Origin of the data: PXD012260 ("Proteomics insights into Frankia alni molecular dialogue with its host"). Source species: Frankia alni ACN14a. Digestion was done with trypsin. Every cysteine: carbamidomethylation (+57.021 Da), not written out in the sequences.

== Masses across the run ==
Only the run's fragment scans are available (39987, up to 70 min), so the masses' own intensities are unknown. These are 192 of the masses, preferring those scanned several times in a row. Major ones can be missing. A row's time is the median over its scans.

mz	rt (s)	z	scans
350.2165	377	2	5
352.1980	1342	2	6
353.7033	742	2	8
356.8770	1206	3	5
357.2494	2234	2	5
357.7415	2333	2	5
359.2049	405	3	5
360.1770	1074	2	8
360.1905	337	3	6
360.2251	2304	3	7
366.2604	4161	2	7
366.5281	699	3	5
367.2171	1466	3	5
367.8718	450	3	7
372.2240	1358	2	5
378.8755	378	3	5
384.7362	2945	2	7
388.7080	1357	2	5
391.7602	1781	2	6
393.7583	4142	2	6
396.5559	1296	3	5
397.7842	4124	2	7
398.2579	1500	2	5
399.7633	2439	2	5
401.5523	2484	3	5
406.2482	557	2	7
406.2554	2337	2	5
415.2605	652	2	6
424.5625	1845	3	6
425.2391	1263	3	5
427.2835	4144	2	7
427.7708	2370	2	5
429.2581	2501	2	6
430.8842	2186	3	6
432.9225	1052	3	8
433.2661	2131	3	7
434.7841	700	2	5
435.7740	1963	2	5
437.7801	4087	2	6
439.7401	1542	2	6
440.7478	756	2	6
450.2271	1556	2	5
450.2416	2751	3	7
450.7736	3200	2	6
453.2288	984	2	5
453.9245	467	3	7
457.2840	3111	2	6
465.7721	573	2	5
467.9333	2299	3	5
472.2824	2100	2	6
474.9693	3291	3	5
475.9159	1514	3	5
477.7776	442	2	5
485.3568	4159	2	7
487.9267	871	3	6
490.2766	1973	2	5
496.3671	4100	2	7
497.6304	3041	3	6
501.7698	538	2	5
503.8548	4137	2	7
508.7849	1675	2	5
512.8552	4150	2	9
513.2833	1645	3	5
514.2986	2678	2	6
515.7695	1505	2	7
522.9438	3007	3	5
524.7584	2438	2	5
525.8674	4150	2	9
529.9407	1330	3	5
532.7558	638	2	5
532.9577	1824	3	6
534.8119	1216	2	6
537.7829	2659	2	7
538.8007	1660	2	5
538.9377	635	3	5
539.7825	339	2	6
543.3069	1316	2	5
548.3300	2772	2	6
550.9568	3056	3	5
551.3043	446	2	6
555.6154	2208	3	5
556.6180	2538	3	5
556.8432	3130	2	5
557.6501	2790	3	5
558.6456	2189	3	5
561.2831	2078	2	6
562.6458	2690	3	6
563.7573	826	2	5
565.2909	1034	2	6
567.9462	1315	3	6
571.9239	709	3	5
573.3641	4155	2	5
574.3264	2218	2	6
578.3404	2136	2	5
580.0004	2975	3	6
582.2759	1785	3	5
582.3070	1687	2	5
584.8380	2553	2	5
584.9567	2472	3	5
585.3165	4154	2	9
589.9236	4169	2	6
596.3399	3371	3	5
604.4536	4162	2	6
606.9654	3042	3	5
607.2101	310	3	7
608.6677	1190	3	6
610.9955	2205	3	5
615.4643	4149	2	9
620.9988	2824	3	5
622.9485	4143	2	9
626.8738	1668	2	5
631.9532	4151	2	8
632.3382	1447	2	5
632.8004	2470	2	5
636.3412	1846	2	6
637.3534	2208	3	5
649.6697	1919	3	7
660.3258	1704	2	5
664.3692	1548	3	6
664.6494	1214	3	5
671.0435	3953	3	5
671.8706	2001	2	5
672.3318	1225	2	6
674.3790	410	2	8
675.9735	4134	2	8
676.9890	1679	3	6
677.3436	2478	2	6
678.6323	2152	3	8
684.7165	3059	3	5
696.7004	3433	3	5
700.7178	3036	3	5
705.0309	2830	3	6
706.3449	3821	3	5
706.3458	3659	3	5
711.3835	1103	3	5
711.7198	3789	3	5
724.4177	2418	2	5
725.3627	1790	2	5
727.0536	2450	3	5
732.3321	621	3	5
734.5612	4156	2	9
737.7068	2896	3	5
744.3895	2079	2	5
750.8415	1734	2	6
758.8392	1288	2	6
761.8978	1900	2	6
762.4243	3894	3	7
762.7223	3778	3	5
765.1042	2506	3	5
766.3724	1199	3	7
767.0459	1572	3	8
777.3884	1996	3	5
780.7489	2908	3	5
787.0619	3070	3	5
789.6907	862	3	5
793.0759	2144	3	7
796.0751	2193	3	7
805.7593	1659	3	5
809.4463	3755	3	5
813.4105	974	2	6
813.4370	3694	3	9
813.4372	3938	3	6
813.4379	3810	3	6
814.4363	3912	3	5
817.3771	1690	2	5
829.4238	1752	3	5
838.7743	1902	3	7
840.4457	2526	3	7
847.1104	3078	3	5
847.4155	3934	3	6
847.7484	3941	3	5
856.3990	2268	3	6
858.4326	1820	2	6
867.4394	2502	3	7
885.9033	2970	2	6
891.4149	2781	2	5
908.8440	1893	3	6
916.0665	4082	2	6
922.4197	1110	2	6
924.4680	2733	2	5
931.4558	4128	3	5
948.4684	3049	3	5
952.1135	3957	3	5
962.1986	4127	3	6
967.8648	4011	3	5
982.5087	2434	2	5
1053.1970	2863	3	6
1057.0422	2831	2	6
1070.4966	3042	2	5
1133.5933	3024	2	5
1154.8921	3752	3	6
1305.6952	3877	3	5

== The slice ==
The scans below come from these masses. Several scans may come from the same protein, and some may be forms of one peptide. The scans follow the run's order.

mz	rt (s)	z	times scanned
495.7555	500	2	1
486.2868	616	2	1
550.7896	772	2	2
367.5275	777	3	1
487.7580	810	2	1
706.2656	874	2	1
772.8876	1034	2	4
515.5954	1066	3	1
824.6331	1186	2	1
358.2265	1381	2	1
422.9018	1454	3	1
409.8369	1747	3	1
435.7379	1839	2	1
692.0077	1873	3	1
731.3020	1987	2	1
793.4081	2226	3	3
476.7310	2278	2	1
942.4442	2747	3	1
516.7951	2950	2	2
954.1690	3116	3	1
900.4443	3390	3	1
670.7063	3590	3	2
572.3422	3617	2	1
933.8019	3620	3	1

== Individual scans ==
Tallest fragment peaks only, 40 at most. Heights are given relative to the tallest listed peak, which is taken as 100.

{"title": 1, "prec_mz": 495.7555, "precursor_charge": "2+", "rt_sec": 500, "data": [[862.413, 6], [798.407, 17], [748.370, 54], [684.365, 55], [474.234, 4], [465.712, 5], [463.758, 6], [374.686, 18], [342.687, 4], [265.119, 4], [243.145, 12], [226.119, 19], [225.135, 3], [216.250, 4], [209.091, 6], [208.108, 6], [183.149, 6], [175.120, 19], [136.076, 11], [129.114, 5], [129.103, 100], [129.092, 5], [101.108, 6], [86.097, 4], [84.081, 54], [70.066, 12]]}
Fragment ions: 748.370 is y6, 84.081 is Imm-K-17, 175.120 is y1, 226.119 is b2-17, 374.686 is y6(2+), 243.145 is b2, 70.066 is Imm-P, 463.758 is p-64(2+), 862.413 is y7, 101.108 is a1, 129.114 is Imm-R, 86.097 is Imm-L/I, 342.687 is y6-64(2+), 474.234 is y4-64, 225.135 is b2-18
Candidate peptides:
#1 KNPIM(ox)SER: 90%
Source protein: Adenylosuccinate lyase (purB, Q0RB98)

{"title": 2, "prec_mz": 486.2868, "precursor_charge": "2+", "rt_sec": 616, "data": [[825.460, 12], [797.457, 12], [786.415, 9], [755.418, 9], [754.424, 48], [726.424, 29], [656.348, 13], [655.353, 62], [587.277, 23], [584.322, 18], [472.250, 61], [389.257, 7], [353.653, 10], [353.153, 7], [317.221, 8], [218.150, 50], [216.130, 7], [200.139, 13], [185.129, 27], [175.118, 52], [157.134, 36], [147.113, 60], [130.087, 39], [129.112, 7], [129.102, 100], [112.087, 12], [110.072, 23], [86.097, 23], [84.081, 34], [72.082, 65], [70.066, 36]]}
Fragment ions: 129.102 is y1-18, 72.082 is Imm-V, 655.353 is b7, 147.113 is y1, 218.150 is y2, 754.424 is b8, 130.087 is y1-17, 84.081 is Imm-K-17, 726.424 is a8, 584.322 is b6, 200.139 is y2-18, 112.087 is Imm-R-17, 825.460 is b9, 317.221 is y3, 129.112 is Imm-R
Candidate peptides:
#1 AARADVAVAK: 90%
Source protein: Adenylosuccinate lyase (purB, Q0RB98)

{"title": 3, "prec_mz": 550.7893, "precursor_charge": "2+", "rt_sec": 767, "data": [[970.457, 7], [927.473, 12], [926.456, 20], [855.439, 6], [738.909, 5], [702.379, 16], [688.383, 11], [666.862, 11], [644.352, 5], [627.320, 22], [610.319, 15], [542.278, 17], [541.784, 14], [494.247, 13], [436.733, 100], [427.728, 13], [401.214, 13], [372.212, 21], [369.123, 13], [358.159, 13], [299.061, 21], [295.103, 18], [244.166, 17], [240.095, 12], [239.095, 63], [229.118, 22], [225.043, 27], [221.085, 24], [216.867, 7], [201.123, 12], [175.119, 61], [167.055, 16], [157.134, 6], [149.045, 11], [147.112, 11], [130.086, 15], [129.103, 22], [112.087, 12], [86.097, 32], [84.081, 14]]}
Fragment ions: 436.733 is y7(2+), 175.119 is y1, 86.097 is Imm-L/I, 627.320 is y5-17, 229.118 is b2, 372.212 is y6(2+), 926.456 is b8, 542.278 is p-17(2+), 541.784 is p-18(2+), 494.247 is y8(2+), 427.728 is y7-18(2+), 401.214 is y3, 358.159 is b3, 112.087 is Imm-R-17, 201.123 is a2, 970.457 is y8-17, 855.439 is y7-17, 644.352 is y5
Candidate peptides:
#1 LDEVSRPER: 99%
Source protein: Adenylosuccinate lyase (purB, Q0RB98)

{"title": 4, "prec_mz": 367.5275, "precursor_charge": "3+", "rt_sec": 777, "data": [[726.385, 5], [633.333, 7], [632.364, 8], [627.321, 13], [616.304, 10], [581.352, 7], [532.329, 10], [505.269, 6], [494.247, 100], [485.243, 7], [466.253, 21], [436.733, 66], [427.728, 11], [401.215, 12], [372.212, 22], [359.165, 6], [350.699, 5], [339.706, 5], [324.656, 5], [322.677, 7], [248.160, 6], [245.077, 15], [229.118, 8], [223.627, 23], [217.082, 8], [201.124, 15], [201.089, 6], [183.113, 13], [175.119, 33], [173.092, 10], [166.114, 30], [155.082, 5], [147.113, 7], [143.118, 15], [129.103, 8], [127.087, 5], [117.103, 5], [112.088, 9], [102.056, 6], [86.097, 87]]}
The same neutral mass as scan 3, in a different charge state and at about the same time. Recurring here: scan 3's b2, y1, y3, y6(2+), y7(2+) and y8(2+).
Fragment ions: 494.247 is y8(2+), 86.097 is Imm-L/I, 436.733 is y7(2+), 175.119 is y1, 372.212 is y6(2+), 201.124 is a2, 245.077 is int. DE, 627.321 is y5-17, 401.215 is y3, 427.728 is y7-18(2+), 112.088 is Imm-R-17, 229.118 is b2, 217.082 is int. DE-28, 322.677 is y5(2+), 485.243 is y8-18(2+), 102.056 is Imm-E, 726.385 is y6-17
Candidate peptides:
#1 LDEVSRPER: 99%
Source protein: Adenylosuccinate lyase (purB, Q0RB98)

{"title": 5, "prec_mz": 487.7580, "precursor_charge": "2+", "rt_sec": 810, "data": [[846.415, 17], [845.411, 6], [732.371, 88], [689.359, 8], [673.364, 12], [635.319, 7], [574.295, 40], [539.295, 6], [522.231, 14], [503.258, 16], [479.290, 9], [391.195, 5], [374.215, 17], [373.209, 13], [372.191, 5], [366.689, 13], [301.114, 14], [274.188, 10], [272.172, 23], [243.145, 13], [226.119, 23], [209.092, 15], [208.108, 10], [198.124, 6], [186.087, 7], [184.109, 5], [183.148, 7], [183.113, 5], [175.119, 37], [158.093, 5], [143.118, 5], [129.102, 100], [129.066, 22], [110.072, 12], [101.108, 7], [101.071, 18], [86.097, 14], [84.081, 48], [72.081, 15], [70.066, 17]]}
Compared with scan 1, the neutral mass is about 16.00 Da lighter. The peaks in common include scan 1's b2 and y1. Moved by the same mass, divided by the ion's charge: that scan's y6 to 732.371, y6(2+) to 366.689, y7 to 846.415.
Fragment ions: 732.371 is y6, 84.081 is Imm-K-17, 175.119 is y1, 226.119 is b2-17, 846.415 is y7, 70.066 is Imm-P, 86.097 is Imm-L/I, 522.231 is y4, 366.689 is y6(2+), 243.145 is b2, 101.108 is a1, 635.319 is y5, 391.195 is y3, 158.093 is y1-17
Candidate peptides:
#1 KNPIMSER: 99%
Source protein: Adenylosuccinate lyase (purB, Q0RB98)

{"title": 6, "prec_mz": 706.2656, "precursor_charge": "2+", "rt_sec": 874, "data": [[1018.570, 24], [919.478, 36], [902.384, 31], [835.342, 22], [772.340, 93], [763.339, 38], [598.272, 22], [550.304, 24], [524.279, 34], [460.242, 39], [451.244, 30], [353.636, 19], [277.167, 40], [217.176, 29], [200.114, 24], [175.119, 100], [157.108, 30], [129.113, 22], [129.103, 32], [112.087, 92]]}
Fragment ions: none
Candidate peptides: none found

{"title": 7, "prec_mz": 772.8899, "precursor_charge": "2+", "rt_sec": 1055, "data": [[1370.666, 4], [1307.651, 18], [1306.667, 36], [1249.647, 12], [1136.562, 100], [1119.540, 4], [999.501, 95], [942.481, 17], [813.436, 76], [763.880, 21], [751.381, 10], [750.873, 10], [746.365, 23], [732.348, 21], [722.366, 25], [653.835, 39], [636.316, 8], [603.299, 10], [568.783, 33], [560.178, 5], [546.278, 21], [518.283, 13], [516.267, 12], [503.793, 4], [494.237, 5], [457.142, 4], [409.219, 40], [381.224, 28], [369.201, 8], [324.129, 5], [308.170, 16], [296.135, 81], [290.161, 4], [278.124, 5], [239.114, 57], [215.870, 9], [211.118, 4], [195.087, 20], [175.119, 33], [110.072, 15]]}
Fragment ions: 1136.562 is y10, 999.501 is y9, 296.135 is b3, 813.436 is y7, 239.114 is b2, 409.219 is b4, 653.835 is y12(2+), 1306.667 is y12, 175.119 is y1, 568.783 is y10(2+), 381.224 is a4, 722.366 is y13(2+), 763.880 is p-18(2+), 732.348 is b7, 546.278 is b5, 195.087 is int. HG, 942.481 is y8, 308.170 is int. HGI, 110.072 is Imm-H, 518.283 is a5, 1249.647 is y11, 516.267 is y4, 603.299 is b6, 369.201 is y3, 278.124 is b3-18, 324.129 is int. HGE, 211.118 is a2, 1119.540 is y10-17, 1370.666 is b13
Candidate peptides:
#1 THGIHGEPTVFGHR: 99%
Source protein: Adenylosuccinate lyase (purB, Q0RB98)

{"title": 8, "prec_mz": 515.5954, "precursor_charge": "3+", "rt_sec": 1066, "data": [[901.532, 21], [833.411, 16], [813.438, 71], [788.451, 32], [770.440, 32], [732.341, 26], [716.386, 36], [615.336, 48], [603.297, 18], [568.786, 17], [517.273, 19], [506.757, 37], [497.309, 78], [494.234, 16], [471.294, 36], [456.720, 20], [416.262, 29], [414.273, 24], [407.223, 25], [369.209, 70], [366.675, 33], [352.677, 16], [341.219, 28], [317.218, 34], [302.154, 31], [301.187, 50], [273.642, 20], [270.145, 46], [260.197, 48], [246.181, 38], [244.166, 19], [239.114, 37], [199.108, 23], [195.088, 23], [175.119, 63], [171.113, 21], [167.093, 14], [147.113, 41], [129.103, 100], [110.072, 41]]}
Same neutral mass as scan 7, at another charge and at about the same time. The peaks in common include that scan's b2, b6, b7, y1, y7 and y10(2+).
Fragment ions: 813.438 is y7, 175.119 is y1, 615.336 is y5, 110.072 is Imm-H, 239.114 is b2, 716.386 is y6, 366.675 is b7(2+), 302.154 is b6(2+), 732.341 is b7, 407.223 is y7(2+), 456.720 is b9-18(2+), 273.642 is b5(2+), 603.297 is b6, 568.786 is y10(2+)
Candidate peptides:
#1 THGIHGEPTVFGHR: 99%
Source protein: Adenylosuccinate lyase (purB, Q0RB98)

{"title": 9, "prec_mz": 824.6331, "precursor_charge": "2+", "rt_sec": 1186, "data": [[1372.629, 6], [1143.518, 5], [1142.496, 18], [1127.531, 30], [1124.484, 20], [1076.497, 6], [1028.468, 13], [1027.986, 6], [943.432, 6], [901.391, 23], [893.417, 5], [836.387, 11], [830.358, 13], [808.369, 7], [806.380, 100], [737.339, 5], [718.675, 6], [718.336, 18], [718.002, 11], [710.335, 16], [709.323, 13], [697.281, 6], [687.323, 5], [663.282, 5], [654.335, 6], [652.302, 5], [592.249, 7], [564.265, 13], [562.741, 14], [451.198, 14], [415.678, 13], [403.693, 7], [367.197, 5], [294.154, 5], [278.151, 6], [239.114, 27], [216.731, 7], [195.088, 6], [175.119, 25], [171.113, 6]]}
Fragment ions: none
Candidate peptides: no reliable match

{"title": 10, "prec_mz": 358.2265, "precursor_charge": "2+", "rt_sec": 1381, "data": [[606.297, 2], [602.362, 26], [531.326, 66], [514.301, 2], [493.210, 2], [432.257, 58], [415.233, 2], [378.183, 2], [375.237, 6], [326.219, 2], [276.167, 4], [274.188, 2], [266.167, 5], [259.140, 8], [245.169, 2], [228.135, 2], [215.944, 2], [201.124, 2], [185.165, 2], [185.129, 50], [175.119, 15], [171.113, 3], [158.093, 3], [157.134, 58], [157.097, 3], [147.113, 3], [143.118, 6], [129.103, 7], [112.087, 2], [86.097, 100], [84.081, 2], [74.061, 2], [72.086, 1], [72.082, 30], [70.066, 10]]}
Fragment ions: 86.097 is Imm-L/I, 531.326 is y5, 432.257 is y4, 157.134 is a2, 185.129 is b2, 72.082 is Imm-V, 602.362 is y6, 175.119 is y1, 259.140 is y2-17, 129.103 is int. VG-28, 375.237 is y3, 143.118 is int. AV-28, 266.167 is y5(2+), 276.167 is y2, 157.097 is int. VG, 171.113 is int. AV, 158.093 is y1-17, 415.233 is y4-17, 514.301 is y5-17, 112.087 is Imm-R-17, 201.124 is int. VT, 74.061 is Imm-T, 228.135 is int. AVG
Candidate peptides:
#1 LAVGVTR: 99%
Source protein: Uncharacterized protein (FRAAL6028, Q0RD22)

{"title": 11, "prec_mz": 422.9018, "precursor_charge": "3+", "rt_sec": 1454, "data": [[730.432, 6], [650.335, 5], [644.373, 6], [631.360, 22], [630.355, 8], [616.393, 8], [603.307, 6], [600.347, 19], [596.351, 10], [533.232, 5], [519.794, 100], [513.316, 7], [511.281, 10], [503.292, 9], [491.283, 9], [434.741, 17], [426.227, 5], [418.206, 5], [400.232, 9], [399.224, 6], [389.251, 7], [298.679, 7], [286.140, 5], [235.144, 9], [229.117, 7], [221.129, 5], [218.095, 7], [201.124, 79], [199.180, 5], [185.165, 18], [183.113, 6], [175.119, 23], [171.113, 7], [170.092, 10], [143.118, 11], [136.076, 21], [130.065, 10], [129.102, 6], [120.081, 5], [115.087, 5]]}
Fragment ions: 519.794 is y9(2+), 201.124 is a2, 175.119 is y1, 434.741 is y7(2+), 143.118 is int. LG-28, 511.281 is y9-17(2+), 491.283 is y8(2+), 389.251 is y3, 229.117 is b2, 171.113 is int. LG, 399.224 is b4, 426.227 is y7-17(2+), 286.140 is b3
Candidate peptides:
#1 DLGLAHRDTLR: 99%
Source protein: Adenylosuccinate lyase (purB, Q0RB98)

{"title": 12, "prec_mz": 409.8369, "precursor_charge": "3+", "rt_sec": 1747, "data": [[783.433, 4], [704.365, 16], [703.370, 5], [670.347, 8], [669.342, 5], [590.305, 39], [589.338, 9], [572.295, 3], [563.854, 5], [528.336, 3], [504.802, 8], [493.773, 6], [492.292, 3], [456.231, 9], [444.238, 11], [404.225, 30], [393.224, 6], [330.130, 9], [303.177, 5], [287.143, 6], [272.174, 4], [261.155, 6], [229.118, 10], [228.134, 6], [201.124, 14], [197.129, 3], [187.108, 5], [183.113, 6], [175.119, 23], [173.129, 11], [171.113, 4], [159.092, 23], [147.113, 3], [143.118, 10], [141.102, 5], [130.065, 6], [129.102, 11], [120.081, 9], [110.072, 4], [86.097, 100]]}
Fragment ions: none
Candidate peptides: no confident match

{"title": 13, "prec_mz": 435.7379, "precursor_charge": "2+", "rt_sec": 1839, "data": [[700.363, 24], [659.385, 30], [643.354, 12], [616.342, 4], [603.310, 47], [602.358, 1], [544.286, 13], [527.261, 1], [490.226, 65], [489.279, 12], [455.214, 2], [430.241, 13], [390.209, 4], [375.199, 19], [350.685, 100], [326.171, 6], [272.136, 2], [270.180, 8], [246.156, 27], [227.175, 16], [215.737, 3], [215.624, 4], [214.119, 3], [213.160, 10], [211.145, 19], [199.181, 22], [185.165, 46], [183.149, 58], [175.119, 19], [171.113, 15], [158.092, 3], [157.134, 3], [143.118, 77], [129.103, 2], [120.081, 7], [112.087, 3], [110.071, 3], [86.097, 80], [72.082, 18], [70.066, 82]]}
Fragment ions: 350.685 is y6(2+), 70.066 is Imm-P, 86.097 is Imm-L/I, 143.118 is a2, 490.226 is y4, 183.149 is int. LP-28, 603.310 is y5, 246.156 is y2, 700.363 is y6, 375.199 is y3, 211.145 is int. LP, 175.119 is y1, 171.113 is b2, 326.171 is int. PLD, 158.092 is y1-17, 112.087 is Imm-R-17, 455.214 is int. PLDE
Candidate peptides:
#1 GLPLDEAR: 99%
Source protein: Adenylosuccinate lyase (purB, Q0RB98)
Looks chimeric with: LVGIVTNR (2+), giving 213.160 is b2, 270.180 is b3, 390.209 is y3, 489.279 is y4, 602.358 is y5, 659.385 is y6

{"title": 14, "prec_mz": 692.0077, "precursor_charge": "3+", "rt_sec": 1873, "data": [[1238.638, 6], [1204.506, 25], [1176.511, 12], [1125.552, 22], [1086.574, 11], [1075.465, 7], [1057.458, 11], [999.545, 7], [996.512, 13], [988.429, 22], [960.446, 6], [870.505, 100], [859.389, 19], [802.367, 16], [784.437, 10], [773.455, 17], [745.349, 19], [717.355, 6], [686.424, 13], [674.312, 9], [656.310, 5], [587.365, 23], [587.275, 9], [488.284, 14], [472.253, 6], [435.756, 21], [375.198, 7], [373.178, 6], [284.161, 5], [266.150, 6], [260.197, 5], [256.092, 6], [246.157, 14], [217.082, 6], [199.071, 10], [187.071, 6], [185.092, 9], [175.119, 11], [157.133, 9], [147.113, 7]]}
Fragment ions: 870.505 is y8, 1204.506 is b12, 988.429 is b10, 435.756 is y8(2+), 859.389 is b9, 745.349 is b7, 773.455 is y7, 802.367 is b8, 488.284 is y4, 246.157 is y2, 686.424 is y6, 1176.511 is a12, 175.119 is y1, 1086.574 is y10, 1057.458 is b11-18, 199.071 is int. SE-18, 587.275 is b5, 674.312 is b6, 185.092 is int. PS, 999.545 is y9, 375.198 is y3, 1075.465 is b11, 187.071 is int. GE, 217.082 is int. SE, 717.355 is a7, 472.253 is b4, 266.150 is int. PSV-18, 373.178 is b3, 284.161 is int. PSV, 656.310 is b6-18
Candidate peptides:
#1 RSEVDSAGGESEPSVVIEAR: 99%
Source protein: Uncharacterized protein (FRAAL0872, Q0RSC4)

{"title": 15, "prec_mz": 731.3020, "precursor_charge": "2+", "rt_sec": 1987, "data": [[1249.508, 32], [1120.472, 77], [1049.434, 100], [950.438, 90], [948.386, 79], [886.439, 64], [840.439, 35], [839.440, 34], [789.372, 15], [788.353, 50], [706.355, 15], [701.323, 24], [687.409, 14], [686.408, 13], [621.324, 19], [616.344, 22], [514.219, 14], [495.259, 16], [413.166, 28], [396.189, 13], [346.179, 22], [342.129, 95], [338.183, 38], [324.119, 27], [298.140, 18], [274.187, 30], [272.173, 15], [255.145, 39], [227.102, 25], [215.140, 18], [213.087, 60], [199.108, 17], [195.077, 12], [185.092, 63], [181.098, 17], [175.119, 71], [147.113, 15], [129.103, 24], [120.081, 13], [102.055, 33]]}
Fragment ions: 1049.434 is y8, 342.129 is b3, 948.386 is y7, 1120.472 is y9, 175.119 is y1, 185.092 is a2, 213.087 is b2, 788.353 is y6, 338.183 is y2, 102.055 is Imm-E, 1249.508 is y10, 413.166 is b4, 324.119 is b3-18, 227.102 is int. PE, 701.323 is y5, 298.140 is int. PEA, 199.108 is int. PE-28, 120.081 is Imm-F, 195.077 is b2-18
Candidate peptides:
#1 DPEATCSSFEYR: 99%
Source protein: Uncharacterized protein (FRAAL0872, Q0RSC4)

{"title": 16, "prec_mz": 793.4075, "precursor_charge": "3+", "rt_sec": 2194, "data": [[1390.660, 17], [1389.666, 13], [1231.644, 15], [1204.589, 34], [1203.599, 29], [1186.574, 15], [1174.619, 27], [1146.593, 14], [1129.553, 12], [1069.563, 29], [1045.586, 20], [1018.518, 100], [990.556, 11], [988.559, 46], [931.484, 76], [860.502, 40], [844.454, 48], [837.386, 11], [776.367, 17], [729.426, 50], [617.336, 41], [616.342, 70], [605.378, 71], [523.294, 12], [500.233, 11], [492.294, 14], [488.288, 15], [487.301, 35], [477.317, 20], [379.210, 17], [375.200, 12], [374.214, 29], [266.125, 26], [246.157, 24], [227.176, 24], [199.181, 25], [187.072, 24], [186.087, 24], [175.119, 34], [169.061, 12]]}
Fragment ions: 1018.518 is y9, 931.484 is y8, 605.378 is b5, 616.342 is y5, 729.426 is y6, 844.454 is y7, 988.559 is b9, 860.502 is b8, 487.301 is y4, 175.119 is y1, 374.214 is y3, 1203.599 is y11, 1174.619 is b11, 266.125 is int. HQ, 199.181 is a2, 227.176 is b2, 187.072 is int. GE, 246.157 is y2, 186.087 is int. QG, 477.317 is b4, 1045.586 is b10, 379.210 is int. IHQ, 1390.660 is y13 isotope, 1231.644 is b12, 1186.574 is y11-17, 492.294 is int. LIHQ, 1389.666 is y13, 169.061 is int. GE-18, 523.294 is b10(2+), 1129.553 is y10-17
Candidate peptides:
#1 ILIHQPSAQGEGQSSDIEIQAR via the M+1 peak: 90%
Source protein: ATP-dependent Clp protease proteolytic subunit (clpP, Q0RPH2)

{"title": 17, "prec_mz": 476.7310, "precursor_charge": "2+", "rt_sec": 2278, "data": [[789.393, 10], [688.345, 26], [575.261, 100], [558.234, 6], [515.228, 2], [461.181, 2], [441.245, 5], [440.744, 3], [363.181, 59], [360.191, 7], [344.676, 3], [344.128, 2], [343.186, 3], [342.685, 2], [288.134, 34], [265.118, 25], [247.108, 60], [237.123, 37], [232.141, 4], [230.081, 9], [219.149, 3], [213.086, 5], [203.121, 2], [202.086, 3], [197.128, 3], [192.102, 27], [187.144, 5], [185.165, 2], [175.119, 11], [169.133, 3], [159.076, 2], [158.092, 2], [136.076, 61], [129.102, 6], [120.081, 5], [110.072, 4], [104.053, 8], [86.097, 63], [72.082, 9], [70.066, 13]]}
Fragment ions: 575.261 is y5, 86.097 is Imm-L/I, 136.076 is Imm-Y, 247.108 is b2-18, 363.181 is y3, 237.123 is a2, 288.134 is y5(2+), 688.345 is y6, 265.118 is b2, 70.066 is Imm-P, 175.119 is y1, 789.393 is y7, 104.053 is Imm-M, 360.191 is b3-18, 558.234 is y5-17, 213.086 is int. PD, 232.141 is y2, 344.676 is y6(2+), 461.181 is y4-17, 344.128 is int. PDM, 158.092 is y1-17
Candidate peptides:
#1 YTLPDMGR: 99%
Source protein: Adenylosuccinate lyase (purB, Q0RB98)

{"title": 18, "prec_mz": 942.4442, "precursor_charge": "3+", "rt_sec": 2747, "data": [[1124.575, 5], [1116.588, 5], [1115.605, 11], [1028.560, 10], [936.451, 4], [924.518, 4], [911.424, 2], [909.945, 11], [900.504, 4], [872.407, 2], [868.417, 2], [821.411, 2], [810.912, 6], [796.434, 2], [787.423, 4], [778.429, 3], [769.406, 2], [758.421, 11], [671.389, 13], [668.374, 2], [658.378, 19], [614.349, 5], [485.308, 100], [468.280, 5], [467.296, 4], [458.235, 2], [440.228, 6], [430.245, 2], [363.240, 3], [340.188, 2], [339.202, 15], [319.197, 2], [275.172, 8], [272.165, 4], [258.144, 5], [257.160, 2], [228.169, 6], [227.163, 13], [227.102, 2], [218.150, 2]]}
Fragment ions: none
Candidate peptides: no confident match

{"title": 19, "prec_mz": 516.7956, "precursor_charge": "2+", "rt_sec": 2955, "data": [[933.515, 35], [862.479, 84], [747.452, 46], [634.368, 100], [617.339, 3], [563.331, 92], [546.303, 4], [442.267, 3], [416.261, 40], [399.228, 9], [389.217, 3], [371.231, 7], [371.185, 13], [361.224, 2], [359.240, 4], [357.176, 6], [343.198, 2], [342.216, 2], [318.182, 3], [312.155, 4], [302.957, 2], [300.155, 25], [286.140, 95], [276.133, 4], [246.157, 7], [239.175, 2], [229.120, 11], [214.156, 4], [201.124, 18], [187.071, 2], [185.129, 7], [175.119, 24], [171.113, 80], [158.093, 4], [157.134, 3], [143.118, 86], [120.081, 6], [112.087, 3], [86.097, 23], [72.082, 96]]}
Fragment ions: 634.368 is y6, 72.082 is Imm-V, 286.140 is b3, 563.331 is y5, 143.118 is a2, 862.479 is y8, 171.113 is b2, 747.452 is y7, 416.261 is y4, 933.515 is y9, 300.155 is int. ADL, 175.119 is y1, 86.097 is Imm-L/I, 201.124 is int. DL-28, 229.120 is int. DL, 399.228 is b4, 371.231 is a4, 185.129 is int. LA, 246.157 is y2, 120.081 is Imm-F, 546.303 is y5-17, 276.133 is int. AFG, 158.093 is y1-17, 359.240 is y3, 318.182 is int. FGL, 157.134 is int. LA-28, 389.217 is int. LAFG, 112.087 is Imm-R-17, 187.071 is int. AD, 342.216 is y3-17
Candidate peptides:
#1 VADLAFGLAR: 99%
Source protein: Adenylosuccinate lyase (purB, Q0RB98)

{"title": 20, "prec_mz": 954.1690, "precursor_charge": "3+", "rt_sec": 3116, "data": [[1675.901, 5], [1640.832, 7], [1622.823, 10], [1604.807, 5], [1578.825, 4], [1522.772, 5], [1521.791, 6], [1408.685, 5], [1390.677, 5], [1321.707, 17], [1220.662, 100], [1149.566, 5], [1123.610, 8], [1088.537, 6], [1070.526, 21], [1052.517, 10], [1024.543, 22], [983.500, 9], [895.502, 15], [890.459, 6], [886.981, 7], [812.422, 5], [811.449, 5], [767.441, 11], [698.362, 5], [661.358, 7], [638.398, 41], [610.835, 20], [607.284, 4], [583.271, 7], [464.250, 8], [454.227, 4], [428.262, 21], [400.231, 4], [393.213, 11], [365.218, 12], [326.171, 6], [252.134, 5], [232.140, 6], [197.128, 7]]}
Fragment ions: 1220.662 is y11, 638.398 is y6, 1024.543 is y9, 1070.526 is b11-18, 428.262 is y4, 610.835 is y11(2+), 1321.707 is y12, 895.502 is y8, 393.213 is b4-18, 767.441 is y7, 1622.823 is b17-18, 983.500 is b20(2+), 1123.610 is y10, 464.250 is b5-18, 583.271 is int. PVEQE, 197.128 is int. PV, 661.358 is y12(2+), 1640.832 is b17, 886.981 is y17(2+), 326.171 is int. PVE, 232.140 is y2, 1088.537 is b11, 1408.685 is b15-18, 252.134 is int. PPG, 811.449 is b8-18, 1675.901 is y16, 698.362 is b7-18, 607.284 is int. PHIGDS, 454.227 is int. PVEQ
Candidate peptides:
#1 EPALAPHIGDSPPGSLTPVEQEPLPVGR: 90%
Source protein: Uncharacterized protein (FRAAL6028, Q0RD22)

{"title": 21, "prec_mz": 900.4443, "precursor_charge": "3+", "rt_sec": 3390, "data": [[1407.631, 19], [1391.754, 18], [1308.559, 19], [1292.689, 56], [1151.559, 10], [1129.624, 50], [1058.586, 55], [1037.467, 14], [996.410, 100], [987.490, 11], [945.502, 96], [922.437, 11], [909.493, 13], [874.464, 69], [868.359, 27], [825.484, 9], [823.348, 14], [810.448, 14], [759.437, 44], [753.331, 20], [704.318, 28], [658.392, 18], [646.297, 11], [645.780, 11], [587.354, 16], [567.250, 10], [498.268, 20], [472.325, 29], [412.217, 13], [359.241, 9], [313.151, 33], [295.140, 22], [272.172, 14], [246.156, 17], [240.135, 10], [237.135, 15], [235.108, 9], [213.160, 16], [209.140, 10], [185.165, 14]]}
Fragment ions: 996.410 is b9, 945.502 is y9, 874.464 is y8, 1292.689 is y12, 1058.586 is y10, 1129.624 is y11, 759.437 is y7, 313.151 is int. QPS, 472.325 is y4, 704.318 is b13(2+), 868.359 is b8, 295.140 is int. QPS-18, 753.331 is b7, 1407.631 is b13, 1308.559 is b12, 658.392 is y6, 1391.754 is y13, 246.156 is y2, 587.354 is y5, 237.135 is b2, 412.217 is int. PSQV, 645.780 is b12-18(2+), 209.140 is a2, 567.250 is b6, 235.108 is int. YA, 359.241 is y3
Candidate peptides:
#1 HVADSGWDQPSQVYALADTADLLAR: 99%
Source protein: Uncharacterized protein (FRAAL6028, Q0RD22)

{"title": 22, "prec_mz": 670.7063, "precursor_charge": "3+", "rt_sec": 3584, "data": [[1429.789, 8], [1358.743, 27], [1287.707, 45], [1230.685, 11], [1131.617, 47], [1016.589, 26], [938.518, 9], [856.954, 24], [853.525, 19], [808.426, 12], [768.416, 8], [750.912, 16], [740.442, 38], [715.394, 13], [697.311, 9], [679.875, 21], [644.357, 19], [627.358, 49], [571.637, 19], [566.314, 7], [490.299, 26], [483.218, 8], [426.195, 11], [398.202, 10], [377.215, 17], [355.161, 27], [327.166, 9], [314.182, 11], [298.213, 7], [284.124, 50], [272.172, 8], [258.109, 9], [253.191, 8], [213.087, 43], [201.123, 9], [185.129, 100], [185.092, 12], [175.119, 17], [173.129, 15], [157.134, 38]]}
Fragment ions: 185.129 is b2, 284.124 is int. PDA, 627.358 is y5, 1131.617 is y9, 1287.707 is y11, 213.087 is int. PD, 157.134 is a2, 740.442 is y6, 355.161 is int. PDAA, 1358.743 is y12, 490.299 is y4, 1016.589 is y8, 856.954 is y16(2+), 679.875 is y12(2+), 853.525 is y7, 571.637 is y16(3+), 644.357 is y11(2+), 175.119 is y1, 377.215 is y3, 750.912 is y14(2+), 715.394 is y13(2+), 185.092 is int. PD-28, 808.426 is y15(2+), 1230.685 is y10, 314.182 is y5(2+), 258.109 is int. DAA, 1429.789 is y13, 483.218 is int. PDAAAG, 298.213 is b3, 566.314 is y9(2+)
Candidate peptides:
#1 IALPDAAAGVDYLLHLTTR: 99%
Source protein: Adenylosuccinate lyase (purB, Q0RB98)

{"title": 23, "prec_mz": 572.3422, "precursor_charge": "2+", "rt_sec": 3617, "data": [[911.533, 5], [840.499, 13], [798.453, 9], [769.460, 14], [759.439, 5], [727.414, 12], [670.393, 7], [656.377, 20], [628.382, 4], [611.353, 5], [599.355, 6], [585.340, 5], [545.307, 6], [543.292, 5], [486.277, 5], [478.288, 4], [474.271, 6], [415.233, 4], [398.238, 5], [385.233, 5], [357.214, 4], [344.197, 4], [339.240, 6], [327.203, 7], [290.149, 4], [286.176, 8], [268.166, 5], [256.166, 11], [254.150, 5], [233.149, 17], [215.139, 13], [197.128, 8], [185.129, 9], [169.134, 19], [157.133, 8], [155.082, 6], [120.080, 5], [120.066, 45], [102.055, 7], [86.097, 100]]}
Fragment ions: 86.097 is Imm-L/I, 120.066 is y1, 656.377 is b7, 169.134 is int. PV-28, 233.149 is y2, 769.460 is b8, 840.499 is b9, 215.139 is y2-18, 256.166 is int. AAL, 185.129 is int. AL, 197.128 is int. PV, 286.176 is y3-18, 157.133 is int. AL-28, 102.055 is y1-18, 327.203 is int. AALA, 599.355 is int. PVFAAL, 155.082 is int. GP, 759.439 is y8-18, 585.340 is b6, 268.166 is b3, 911.533 is b10, 254.150 is int. GPV, 120.080 is Imm-F, 344.197 is int. PVF, 415.233 is int. PVFA, 357.214 is y4-18, 290.149 is int. FAA, 628.382 is a7
Candidate peptides:
#1 LGPVFAALAALT: 99%
Source protein: Adenylosuccinate lyase (purB, Q0RB98)

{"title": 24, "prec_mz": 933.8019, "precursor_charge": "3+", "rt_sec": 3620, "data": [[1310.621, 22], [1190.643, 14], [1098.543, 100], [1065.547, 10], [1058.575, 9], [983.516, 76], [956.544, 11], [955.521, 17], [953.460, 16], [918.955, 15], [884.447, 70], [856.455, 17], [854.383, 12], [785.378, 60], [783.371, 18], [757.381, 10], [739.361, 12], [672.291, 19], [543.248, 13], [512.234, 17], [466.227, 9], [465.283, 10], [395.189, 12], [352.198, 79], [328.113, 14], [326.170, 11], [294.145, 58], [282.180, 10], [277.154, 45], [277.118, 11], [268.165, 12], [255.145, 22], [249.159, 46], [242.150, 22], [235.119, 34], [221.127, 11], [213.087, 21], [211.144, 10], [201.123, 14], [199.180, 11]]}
Fragment ions: 1098.543 is b10, 983.516 is b9, 884.447 is b8, 785.378 is b7, 294.145 is y2, 1310.621 is b12, 213.087 is int. DP, 672.291 is b6, 856.455 is a8, 512.234 is int. PDLAD, 955.521 is a9, 918.955 is b17(2+), 328.113 is int. DPD, 1190.643 is y11, 543.248 is b5, 739.361 is b14-17(2+), 395.189 is y3, 277.118 is y2-17, 326.170 is int. PDL, 757.381 is a7, 466.227 is y4
Candidate peptides:
#1 VRGDDELVVDPDLADNLVDGLLATFQ: 90%
Source protein: Uncharacterized protein (FRAAL6028, Q0RD22)

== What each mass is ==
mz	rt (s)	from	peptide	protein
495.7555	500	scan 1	KNPIM(ox)SER	purB
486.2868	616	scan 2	AARADVAVAK	purB
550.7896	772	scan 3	LDEVSRPER	purB
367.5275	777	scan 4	LDEVSRPER	purB
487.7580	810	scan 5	KNPIMSER	purB
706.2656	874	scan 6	unknown	-
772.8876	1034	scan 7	THGIHGEPTVFGHR	purB
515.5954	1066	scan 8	THGIHGEPTVFGHR	purB
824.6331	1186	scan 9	unknown	-
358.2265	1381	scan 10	LAVGVTR	Uncharacterized protein (Q0RD22)
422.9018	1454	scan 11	DLGLAHRDTLR	purB
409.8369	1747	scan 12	unknown	-
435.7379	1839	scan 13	GLPLDEAR	purB
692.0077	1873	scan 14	RSEVDSAGGESEPSVVIEAR	Uncharacterized protein (Q0RSC4)
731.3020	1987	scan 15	DPEATCSSFEYR	Uncharacterized protein (Q0RSC4)
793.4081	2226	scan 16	ILIHQPSAQGEGQSSDIEIQAR via the M+1 peak	clpP
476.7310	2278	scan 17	YTLPDMGR	purB
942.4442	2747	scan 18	unknown	-
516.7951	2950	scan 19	VADLAFGLAR	purB
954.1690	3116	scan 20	EPALAPHIGDSPPGSLTPVEQEPLPVGR	Uncharacterized protein (Q0RD22)
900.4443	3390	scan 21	HVADSGWDQPSQVYALADTADLLAR	Uncharacterized protein (Q0RD22)
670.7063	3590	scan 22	IALPDAAAGVDYLLHLTTR	purB
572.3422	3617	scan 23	LGPVFAALAALT	purB
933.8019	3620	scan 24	VRGDDELVVDPDLADNLVDGLLATFQ	Uncharacterized protein (Q0RD22)

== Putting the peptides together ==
- Scans 1, 2, 3, 4, 5, 7, 8, 11, 13, 17, 19, 22 and 23: 10 peptides of Adenylosuccinate lyase (purB, Q0RB98). These scans cover residues 5-12, 128-138, 142-165, 172-181, 271-278, 313-331, 403-419 and 424-435 of its 435 residues.
- Scans 10, 20, 21 and 24: 4 peptides of Uncharacterized protein (FRAAL6028, Q0RD22). These scans cover residues 11-63, 119-125 and 135-160 of its 160 residues.
- Scans 14 and 15: 2 peptides of Uncharacterized protein (FRAAL0872, Q0RSC4). These scans cover residues 219-230 and 534-553 of its 703 residues.